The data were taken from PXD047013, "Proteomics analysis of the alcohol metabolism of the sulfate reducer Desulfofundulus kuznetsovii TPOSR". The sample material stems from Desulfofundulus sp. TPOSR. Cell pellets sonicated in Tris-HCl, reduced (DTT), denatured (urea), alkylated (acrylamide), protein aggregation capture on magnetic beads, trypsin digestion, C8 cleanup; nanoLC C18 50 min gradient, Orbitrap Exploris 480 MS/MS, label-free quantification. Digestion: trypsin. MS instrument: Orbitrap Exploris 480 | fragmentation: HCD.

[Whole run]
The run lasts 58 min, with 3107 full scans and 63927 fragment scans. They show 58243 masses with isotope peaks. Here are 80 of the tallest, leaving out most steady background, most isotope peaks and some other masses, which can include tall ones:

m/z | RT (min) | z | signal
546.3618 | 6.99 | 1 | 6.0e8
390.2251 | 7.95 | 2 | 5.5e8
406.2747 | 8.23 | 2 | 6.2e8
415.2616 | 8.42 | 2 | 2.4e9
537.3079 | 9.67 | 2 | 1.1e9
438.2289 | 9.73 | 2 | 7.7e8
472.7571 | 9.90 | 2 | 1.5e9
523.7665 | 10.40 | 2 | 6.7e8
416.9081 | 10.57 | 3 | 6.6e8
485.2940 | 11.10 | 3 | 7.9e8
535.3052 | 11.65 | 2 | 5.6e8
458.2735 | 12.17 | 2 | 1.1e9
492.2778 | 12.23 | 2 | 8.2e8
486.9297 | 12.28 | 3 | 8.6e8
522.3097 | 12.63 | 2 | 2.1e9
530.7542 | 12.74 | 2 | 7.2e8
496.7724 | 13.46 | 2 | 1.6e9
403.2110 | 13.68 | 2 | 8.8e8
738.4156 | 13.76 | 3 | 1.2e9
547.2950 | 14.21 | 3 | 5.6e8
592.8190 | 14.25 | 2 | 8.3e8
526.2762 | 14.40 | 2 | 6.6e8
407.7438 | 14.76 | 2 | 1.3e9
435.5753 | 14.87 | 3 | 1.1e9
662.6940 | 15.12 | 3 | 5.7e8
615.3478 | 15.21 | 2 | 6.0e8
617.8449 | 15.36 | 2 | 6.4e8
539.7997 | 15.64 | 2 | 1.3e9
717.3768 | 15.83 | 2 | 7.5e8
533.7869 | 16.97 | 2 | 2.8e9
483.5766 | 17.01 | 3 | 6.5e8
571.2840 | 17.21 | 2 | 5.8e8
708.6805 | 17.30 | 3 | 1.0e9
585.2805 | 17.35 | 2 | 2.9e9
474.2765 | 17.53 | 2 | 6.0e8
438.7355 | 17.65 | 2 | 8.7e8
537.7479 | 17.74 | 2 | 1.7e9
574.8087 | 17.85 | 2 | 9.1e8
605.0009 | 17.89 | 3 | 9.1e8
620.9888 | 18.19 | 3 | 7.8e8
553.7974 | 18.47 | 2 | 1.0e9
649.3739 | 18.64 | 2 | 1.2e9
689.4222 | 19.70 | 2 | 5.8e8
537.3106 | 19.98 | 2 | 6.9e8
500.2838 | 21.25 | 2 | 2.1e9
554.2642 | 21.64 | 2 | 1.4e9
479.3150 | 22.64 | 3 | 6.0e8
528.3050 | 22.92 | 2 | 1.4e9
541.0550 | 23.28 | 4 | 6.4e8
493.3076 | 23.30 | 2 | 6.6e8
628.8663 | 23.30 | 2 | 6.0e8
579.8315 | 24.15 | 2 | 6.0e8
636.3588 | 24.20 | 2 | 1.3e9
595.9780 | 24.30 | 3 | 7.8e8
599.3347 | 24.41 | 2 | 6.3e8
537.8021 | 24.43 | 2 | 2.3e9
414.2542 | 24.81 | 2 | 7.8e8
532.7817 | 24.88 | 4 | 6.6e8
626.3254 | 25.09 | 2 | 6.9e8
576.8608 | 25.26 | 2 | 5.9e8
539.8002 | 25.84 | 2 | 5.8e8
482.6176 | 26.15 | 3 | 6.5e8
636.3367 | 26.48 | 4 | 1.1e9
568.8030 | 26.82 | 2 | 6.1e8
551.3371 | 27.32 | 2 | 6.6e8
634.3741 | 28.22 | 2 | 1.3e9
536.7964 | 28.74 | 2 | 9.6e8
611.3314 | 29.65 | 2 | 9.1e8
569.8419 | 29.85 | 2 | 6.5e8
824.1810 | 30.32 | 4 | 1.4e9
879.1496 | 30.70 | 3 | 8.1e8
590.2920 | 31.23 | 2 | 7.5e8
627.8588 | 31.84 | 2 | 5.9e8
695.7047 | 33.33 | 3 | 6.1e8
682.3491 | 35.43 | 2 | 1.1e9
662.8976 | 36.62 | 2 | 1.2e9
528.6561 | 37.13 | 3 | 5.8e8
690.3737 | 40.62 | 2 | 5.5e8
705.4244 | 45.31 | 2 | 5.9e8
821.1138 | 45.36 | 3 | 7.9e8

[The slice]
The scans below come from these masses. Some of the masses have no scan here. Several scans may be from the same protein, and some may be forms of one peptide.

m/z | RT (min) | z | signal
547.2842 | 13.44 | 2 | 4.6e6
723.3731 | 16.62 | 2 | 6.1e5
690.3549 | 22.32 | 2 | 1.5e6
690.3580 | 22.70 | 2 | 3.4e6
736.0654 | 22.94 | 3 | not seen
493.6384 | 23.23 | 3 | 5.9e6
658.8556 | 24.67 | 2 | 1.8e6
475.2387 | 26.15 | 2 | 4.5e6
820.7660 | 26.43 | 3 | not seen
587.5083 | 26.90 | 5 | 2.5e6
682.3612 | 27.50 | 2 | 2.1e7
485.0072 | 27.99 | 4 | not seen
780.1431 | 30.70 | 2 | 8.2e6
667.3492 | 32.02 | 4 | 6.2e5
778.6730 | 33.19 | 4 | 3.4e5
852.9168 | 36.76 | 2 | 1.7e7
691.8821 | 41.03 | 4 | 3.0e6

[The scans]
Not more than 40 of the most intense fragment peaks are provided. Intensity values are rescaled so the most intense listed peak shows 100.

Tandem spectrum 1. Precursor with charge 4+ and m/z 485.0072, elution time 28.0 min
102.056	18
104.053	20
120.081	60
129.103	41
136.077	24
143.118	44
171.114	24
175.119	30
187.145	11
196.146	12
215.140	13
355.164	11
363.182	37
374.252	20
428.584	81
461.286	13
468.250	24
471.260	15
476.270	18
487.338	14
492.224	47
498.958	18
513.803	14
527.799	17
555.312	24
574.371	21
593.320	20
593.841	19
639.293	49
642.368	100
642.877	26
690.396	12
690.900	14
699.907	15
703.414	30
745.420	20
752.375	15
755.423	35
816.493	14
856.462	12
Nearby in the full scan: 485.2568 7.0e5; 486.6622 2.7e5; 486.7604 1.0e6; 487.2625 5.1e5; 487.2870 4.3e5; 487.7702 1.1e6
Possible identities: {"IGKNVGKEDIMLFEGMR": 0.99}
Source protein: Acetoin utilization protein AcuA (SAMN02745219_02947, A0A1M6KQP6, Desulfofundulus thermosubterraneus)
Explained peaks:
Imm-E	102.056
Imm-M	104.053
Imm-F	120.081
a2	143.118
b2	171.114
y1	175.119
y3	363.182
b9^2+	471.260
y4	492.224
b10^2+	527.799
b11^2+	593.320
y5	639.293
y6	752.375

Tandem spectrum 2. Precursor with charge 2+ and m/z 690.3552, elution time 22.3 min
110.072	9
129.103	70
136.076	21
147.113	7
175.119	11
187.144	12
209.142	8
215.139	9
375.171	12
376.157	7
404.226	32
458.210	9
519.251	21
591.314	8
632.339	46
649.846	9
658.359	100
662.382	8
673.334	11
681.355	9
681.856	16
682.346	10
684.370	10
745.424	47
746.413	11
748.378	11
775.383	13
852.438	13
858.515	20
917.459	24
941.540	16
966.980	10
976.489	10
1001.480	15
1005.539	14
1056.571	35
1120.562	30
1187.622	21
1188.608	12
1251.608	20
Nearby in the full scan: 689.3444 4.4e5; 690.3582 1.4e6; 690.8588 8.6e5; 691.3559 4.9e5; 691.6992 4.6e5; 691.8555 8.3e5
Possible identities: unidentified

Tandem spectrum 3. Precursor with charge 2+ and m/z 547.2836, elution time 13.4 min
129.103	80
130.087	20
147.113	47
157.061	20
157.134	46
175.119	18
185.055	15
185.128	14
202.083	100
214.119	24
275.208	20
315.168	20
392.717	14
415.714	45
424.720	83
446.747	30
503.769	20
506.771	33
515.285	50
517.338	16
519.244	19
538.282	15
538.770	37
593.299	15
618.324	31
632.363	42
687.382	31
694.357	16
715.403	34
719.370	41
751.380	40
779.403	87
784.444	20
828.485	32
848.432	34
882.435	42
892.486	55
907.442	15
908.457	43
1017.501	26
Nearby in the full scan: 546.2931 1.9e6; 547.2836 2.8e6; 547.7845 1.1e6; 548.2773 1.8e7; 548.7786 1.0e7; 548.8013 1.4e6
Possible identities: {"SNLM(ox)DELKK": 0.99}
Source protein: Signal recognition particle receptor FtsY (ftsY, A0A1M6EKG7, Desulfofundulus thermosubterraneus)
Explained peaks:
y1-H2O	129.103
y1-NH3	130.087
y1	147.113
b2-NH3	185.055
b2	202.083
y2	275.208
b3	315.168
y7^2+	446.747
y8^2+	503.769
p-CH4SO^2+	515.285
y4	517.338
p-H2O^2+	538.282
p-NH3^2+	538.770
y5	632.363
y6-CH4SO	715.403
y6	779.403
y7-CH4SO	828.485
y7	892.486

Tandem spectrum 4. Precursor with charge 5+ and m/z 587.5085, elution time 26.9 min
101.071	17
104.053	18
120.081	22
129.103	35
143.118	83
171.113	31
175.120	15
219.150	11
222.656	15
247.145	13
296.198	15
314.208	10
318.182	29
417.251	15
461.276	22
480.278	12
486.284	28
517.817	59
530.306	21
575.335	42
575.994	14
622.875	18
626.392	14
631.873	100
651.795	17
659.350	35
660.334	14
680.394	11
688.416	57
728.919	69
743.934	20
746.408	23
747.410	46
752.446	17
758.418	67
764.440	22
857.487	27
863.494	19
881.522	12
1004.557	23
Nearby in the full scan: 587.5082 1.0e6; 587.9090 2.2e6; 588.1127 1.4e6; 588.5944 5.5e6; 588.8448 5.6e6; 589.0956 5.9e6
Possible identities: {"GLMT(-h2o)TVHSYTNDQQILDLPHKDLRR": 0.10, "GLMTT(-h2o)VHSYTNDQQILDLPHKDLRR": 0.10, "GLMTTVHSYT(-h2o)NDQQILDLPHKDLRR": 0.10, "GLMTTVHSYTND(-h2o)QQILDLPHKDLRR": 0.05}
Localization is not certain.
Source protein: Glyceraldehyde-3-phosphate dehydrogenase (SAMN02745219_00963, A0A1M6DLS5, Desulfofundulus thermosubterraneus), if the peptide is right
Explained peaks, taking the likeliest candidate:
Imm-Q	101.071
Imm-M	104.053
a2	143.118
b2	171.113
y1	175.120
y3^2+	222.656
y7^2+	461.276
y8^2+	517.817
y9^2+	575.335
y10^2+	631.873
b12^2+	651.795
y11^2+	688.416
y12-NH3^2+	743.934
y12^2+	752.446

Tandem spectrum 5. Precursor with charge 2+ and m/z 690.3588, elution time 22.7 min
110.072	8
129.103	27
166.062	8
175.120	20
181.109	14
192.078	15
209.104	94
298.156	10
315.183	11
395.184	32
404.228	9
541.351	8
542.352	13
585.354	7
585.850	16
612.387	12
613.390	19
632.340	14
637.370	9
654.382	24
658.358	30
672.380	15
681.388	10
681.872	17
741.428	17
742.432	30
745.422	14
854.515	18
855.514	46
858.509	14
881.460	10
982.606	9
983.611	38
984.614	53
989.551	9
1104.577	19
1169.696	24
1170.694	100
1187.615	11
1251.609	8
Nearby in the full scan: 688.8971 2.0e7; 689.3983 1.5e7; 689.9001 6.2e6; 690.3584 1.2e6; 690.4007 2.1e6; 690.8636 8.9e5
Possible identities: unknown

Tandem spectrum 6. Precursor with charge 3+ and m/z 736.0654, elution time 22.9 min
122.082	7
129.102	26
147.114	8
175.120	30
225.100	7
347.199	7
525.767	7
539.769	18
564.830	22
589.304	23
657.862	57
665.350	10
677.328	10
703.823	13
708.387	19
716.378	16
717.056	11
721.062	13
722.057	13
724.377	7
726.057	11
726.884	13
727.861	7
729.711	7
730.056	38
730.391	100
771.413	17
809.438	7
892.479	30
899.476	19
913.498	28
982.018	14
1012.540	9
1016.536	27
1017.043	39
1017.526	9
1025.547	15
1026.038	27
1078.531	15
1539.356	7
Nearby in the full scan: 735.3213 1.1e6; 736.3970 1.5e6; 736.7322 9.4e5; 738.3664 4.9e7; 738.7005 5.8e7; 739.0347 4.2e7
Possible identities: {"RSHPLSVDGEVLQSIRQER": 0.90}
Source protein: UPF0042 nucleotide-binding protein (SAMN02745219_00585, A0A1M6C3S6, Desulfofundulus thermosubterraneus)
Explained peaks:
y1	175.120
internal SH	225.100
b10^2+	539.769
y9^2+	564.830
b11^2+	589.304
y11^2+	657.862
p-H2O^3+	730.056
p-NH3^3+	730.391
y6-NH3	771.413
y7-NH3	899.476
y16^2+	913.498
y17^2+	982.018
b18^2+	1016.536
b18^2+ isotope	1017.043
y18^2+	1025.547
b10	1078.531

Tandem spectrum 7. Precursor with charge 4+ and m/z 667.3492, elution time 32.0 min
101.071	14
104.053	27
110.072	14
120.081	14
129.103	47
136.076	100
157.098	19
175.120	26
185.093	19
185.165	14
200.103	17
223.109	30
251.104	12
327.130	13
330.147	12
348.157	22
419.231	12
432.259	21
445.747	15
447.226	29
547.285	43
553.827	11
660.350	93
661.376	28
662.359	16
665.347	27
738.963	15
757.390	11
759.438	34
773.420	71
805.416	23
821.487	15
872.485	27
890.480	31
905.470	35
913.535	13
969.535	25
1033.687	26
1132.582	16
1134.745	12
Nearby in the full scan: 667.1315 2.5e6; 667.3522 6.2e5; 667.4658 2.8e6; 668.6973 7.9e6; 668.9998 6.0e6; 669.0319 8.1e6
Possible identities: {"VGLQKVTTDDPDILEHPANVFMAR": 0.60}
Source protein: Acetoin utilization protein AcuA (SAMN02745219_02947, A0A1M6KQP6, Desulfofundulus thermosubterraneus), if the peptide is right
Explained peaks:
Imm-Q	101.071
Imm-M	104.053
Imm-H	110.072
Imm-F	120.081
a2	129.103
b2	157.098
y1	175.120
y14^2+	805.416
y8	905.470

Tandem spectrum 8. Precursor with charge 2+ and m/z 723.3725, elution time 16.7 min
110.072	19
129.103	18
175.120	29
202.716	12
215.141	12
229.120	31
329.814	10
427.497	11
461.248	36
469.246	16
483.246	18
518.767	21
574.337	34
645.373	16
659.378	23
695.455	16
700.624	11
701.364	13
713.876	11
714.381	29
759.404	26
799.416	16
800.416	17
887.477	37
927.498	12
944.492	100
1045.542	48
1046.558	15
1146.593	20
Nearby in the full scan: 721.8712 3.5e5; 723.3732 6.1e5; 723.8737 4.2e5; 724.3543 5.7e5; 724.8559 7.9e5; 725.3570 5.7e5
Possible identities: {"LDATTGQNAISQAR": 0.99}
Source protein: Signal recognition particle receptor FtsY (ftsY, A0A1M6EKG7, Desulfofundulus thermosubterraneus)
Explained peaks:
y1	175.120
b2	229.120
y4	461.248
y5	574.337
y6	645.373
p-H2O^2+	714.381
y7	759.404
y8	887.477
y9	944.492
y10	1045.542
y11	1146.593

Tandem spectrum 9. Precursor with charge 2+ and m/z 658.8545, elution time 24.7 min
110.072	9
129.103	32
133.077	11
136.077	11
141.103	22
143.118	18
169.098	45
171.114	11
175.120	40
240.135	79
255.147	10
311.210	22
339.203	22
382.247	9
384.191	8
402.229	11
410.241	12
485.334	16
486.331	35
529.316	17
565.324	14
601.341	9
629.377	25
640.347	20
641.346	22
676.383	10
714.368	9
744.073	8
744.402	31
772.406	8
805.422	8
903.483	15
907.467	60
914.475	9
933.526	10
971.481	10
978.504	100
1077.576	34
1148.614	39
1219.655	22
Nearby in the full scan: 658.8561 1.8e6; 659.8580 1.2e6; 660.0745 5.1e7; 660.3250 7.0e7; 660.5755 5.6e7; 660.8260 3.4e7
Possible identities: {"PAAVAYDALQAAR": 0.99}
Source protein: Signal recognition particle receptor FtsY (ftsY, A0A1M6EKG7, Desulfofundulus thermosubterraneus)
Explained peaks:
Imm-Y	136.077
a2	141.103
internal AV-CO	143.118
b2	169.098
internal AV	171.114
y1	175.120
b3	240.135
a4	311.210
b4	339.203
a5	382.247
b5	410.241
y6	629.377
y7	744.402
y8	907.467
y9	978.504
y10	1077.576
y11	1148.614
y12	1219.655

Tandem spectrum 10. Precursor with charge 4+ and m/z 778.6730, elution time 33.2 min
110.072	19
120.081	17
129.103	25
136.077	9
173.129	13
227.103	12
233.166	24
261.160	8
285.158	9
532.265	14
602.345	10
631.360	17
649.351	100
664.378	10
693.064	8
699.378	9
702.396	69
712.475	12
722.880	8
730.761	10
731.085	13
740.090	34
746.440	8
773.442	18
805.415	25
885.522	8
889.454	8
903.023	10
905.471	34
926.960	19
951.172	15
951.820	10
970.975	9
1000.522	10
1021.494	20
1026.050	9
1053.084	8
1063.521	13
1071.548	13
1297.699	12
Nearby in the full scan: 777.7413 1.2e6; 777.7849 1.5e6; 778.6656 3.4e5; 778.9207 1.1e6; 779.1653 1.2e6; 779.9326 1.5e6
Possible identities: {"LFGKVGLQKVTTDDPDILEHPANVFMAR": 0.90}
Source protein: Acetoin utilization protein AcuA (SAMN02745219_02947, A0A1M6KQP6, Desulfofundulus thermosubterraneus)
Explained peaks:
Imm-H	110.072
Imm-F	120.081
a2	233.166
b2	261.160
internal ANV	285.158
y12^2+	699.378
y14^2+	805.415
y24^3+	889.454
y8	905.471
y26^3+	951.172
y17^2+	970.975
y18^2+	1021.494

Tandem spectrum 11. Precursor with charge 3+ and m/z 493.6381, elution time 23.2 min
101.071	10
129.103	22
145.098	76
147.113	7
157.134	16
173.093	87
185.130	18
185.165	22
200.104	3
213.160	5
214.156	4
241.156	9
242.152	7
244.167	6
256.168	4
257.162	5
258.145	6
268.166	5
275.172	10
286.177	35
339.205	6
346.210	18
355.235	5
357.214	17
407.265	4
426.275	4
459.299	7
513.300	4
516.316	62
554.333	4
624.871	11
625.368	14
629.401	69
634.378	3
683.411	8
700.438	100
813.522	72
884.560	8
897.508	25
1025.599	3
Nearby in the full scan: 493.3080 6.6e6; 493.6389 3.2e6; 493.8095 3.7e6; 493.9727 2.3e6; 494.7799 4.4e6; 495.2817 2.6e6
Possible identities: {"LVQLKPVELNTPK": 0.85}
Source protein: Acetoin utilization protein AcuA (SAMN02745219_02947, A0A1M6KQP6, Desulfofundulus thermosubterraneus)
Explained peaks:
Imm-Q	101.071
y1-H2O	129.103
y1	147.113
a2	185.165
b2	213.160
y2	244.167
y9^2+	513.300
y5-H2O	554.333
y11-H2O^2+	624.871
y11-NH3^2+	625.368
y12^2+	683.411
y8	897.508
y9	1025.599

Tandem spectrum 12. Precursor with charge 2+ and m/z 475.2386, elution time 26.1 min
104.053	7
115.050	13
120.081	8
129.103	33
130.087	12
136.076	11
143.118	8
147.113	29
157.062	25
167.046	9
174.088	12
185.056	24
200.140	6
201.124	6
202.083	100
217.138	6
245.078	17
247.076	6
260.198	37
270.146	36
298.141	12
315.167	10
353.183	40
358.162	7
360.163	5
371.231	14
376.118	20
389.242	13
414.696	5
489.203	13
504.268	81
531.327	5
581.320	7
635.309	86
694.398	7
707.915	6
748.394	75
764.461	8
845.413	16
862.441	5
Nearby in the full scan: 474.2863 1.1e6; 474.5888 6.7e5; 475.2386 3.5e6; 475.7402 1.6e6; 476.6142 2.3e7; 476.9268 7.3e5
Relative to scan 3, the neutral mass is about 144.09 Da lighter. The peaks in common include that scan's b2, b3 and y1. Moved by the same mass: scan 3's y6 to 635.309 (y5 here), y7 to 748.394 (y6 here).
Possible identities: {"SNLMDELK": 0.99}
Source protein: Signal recognition particle receptor FtsY (ftsY, A0A1M6EKG7, Desulfofundulus thermosubterraneus)
Explained peaks:
Imm-M	104.053
y1-H2O	129.103
y1-NH3	130.087
y1	147.113
a2	174.088
b2-NH3	185.056
b2	202.083
internal DE	245.078
internal MD	247.076
y2	260.198
b3-NH3	298.141
b3	315.167
internal DEL	358.162
internal LMD	360.163
y3-H2O	371.231
internal MDE	376.118
y3	389.242
internal LMDE	489.203
y4	504.268
y5	635.309
y6	748.394
y7-NH3	845.413
y7	862.441

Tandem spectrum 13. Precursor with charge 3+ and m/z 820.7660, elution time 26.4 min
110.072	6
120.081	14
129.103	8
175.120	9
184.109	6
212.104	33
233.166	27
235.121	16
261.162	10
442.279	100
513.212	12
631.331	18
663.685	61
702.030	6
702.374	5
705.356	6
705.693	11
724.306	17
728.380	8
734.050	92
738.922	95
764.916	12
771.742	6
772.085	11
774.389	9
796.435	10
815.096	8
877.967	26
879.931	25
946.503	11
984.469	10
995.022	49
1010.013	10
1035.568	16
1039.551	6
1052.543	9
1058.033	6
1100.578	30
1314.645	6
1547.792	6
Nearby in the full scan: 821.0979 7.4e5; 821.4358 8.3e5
Possible identities: {"FLPNPHYDPALRPLTGNDPAVR": 0.90}
Source protein: UPF0042 nucleotide-binding protein (SAMN02745219_00585, A0A1M6C3S6, Desulfofundulus thermosubterraneus)
Explained peaks:
Imm-H	110.072
Imm-F	120.081
y1	175.120
internal PN-CO	184.109
internal PN	212.104
a2	233.166
internal PH	235.121
b2	261.162
y4	442.279
internal PHYD	513.212
b12-H2O^2+	702.374
internal PNPHYD	724.306
y7	728.380
y20^3+	734.050
y14^2+	738.922
y21^3+	771.742
y15^2+	796.435
p-NH3^3+	815.096
y16^2+	877.967
y17^2+	946.503
b8	984.469
y18^2+	995.022
b18^2+	1010.013
y10	1039.551
y20^2+	1100.578

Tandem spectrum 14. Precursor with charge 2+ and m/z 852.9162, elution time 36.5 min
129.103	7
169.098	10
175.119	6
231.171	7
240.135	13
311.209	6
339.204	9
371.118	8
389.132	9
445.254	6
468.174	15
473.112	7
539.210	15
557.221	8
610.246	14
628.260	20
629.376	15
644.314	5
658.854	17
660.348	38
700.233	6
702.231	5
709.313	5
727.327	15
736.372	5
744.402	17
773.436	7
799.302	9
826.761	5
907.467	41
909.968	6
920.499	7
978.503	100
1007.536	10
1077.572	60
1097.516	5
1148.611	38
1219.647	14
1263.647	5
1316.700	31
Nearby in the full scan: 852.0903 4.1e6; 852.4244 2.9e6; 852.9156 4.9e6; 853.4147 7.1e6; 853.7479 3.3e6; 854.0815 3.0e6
Compared with scan 9, this peptide measures about 388.12 Da heavier. The peaks in common include scan 9's y1, y6, y7, y8, y9, y10, y11 and y12. Moved by the same mass: scan 9's b2 to 557.221 (b6 here), b3 to 628.260 (b7 here), b4 to 727.327 (b8 here).
Possible identities: {"EGSDPAAVAYDALQAAR": 0.99}
Source protein: Signal recognition particle receptor FtsY (ftsY, A0A1M6EKG7, Desulfofundulus thermosubterraneus)
Explained peaks:
internal PA	169.098
y1	175.119
internal PAA	240.135
internal PAAV	339.204
b4-H2O	371.118
b4	389.132
y4	445.254
b5-H2O	468.174
b6-H2O	539.210
b6	557.221
b7-H2O	610.246
b7	628.260
y6	629.376
y13^2+	658.854
b8-H2O	709.313
b8	727.327
y7	744.402
y8	907.467
y9	978.503
y10	1077.572
y11	1148.611
y12	1219.647
y13	1316.700

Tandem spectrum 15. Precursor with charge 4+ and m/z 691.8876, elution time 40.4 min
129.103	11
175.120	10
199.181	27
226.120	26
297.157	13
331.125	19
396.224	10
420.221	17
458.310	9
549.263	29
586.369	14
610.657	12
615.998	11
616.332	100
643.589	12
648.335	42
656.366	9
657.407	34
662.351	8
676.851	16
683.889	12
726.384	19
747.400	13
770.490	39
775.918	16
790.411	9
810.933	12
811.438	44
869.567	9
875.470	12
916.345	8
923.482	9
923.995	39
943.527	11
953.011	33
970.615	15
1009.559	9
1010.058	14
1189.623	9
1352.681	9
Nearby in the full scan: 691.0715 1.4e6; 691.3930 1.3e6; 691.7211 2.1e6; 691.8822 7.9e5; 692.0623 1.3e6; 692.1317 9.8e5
Possible identities: {"VLAEKDPGKLPWGELGVDIVVESTGR": 0.90}
Source protein: Glyceraldehyde-3-phosphate dehydrogenase (SAMN02745219_00963, A0A1M6DLS5, Desulfofundulus thermosubterraneus)
Explained peaks:
y1	175.120
y4	420.221
y5	549.263
y6	648.335
b6	656.366
y7	747.400
b23^3+	811.438
b18^2+	953.011
b19^2+	1009.559
b19^2+ isotope	1010.058
Looks chimeric with: TNDVAGDGTTTATVLAQAIVR/3 at m/z 692.03, with b3 331.125, y4 458.310, y5 586.369, y6 657.407, y7 770.490

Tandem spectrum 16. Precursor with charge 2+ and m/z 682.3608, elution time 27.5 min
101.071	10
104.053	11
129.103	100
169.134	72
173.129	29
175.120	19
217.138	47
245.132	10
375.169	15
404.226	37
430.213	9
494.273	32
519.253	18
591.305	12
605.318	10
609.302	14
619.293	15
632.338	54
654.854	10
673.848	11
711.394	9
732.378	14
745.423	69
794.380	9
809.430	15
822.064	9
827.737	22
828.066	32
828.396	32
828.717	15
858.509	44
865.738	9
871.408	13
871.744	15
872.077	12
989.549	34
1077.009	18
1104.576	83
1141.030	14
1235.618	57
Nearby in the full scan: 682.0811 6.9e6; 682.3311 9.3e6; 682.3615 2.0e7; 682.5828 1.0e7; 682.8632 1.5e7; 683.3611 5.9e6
Possible identities: unknown

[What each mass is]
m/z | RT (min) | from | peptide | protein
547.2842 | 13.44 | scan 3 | SNLM(ox)DELKK | ftsY
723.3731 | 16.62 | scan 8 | LDATTGQNAISQAR | ftsY
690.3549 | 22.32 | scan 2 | unassigned | -
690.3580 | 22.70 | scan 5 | unassigned | -
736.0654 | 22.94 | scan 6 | RSHPLSVDGEVLQSIRQER | UPF0042 nucleotide-binding protein (A0A1M6C3S6)
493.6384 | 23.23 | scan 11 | LVQLKPVELNTPK | Acetoin utilization protein AcuA (A0A1M6KQP6)
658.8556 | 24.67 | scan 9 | PAAVAYDALQAAR | ftsY
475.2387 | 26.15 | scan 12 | SNLMDELK | ftsY
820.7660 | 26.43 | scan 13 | FLPNPHYDPALRPLTGNDPAVR | UPF0042 nucleotide-binding protein (A0A1M6C3S6)
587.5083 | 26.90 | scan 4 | GLMT(-h2o)TVHSYTNDQQILDLPHKDLRR (only a guess) | Glyceraldehyde-3-phosphate dehydrogenase (A0A1M6DLS5), if the peptide is right
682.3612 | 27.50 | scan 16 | unassigned | -
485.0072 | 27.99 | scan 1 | IGKNVGKEDIMLFEGMR | Acetoin utilization protein AcuA (A0A1M6KQP6)
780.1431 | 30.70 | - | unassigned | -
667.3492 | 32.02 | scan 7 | VGLQKVTTDDPDILEHPANVFMAR (uncertain) | Acetoin utilization protein AcuA (A0A1M6KQP6), if the peptide is right
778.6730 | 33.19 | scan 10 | LFGKVGLQKVTTDDPDILEHPANVFMAR | Acetoin utilization protein AcuA (A0A1M6KQP6)
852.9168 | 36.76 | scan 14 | EGSDPAAVAYDALQAAR | ftsY
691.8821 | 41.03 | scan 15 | VLAEKDPGKLPWGELGVDIVVESTGR | Glyceraldehyde-3-phosphate dehydrogenase (A0A1M6DLS5)

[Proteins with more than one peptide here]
- Scans 1, 10 and 11: 3 peptides of Acetoin utilization protein AcuA (SAMN02745219_02947, A0A1M6KQP6, Desulfofundulus thermosubterraneus). These scans cover residues 4-16 and 157-201 of its 213 residues. Scan 7 may belong here too.
- Scans 3, 8, 9, 12 and 14: 5 peptides of Signal recognition particle receptor FtsY (ftsY, A0A1M6EKG7, Desulfofundulus thermosubterraneus). These scans cover residues 164-180, 199-207 and 227-240 of its 303 residues.
- Scans 6 and 13: 2 peptides of UPF0042 nucleotide-binding protein (SAMN02745219_00585, A0A1M6C3S6, Desulfofundulus thermosubterraneus). These scans cover residues 104-122 and 187-208 of its 283 residues.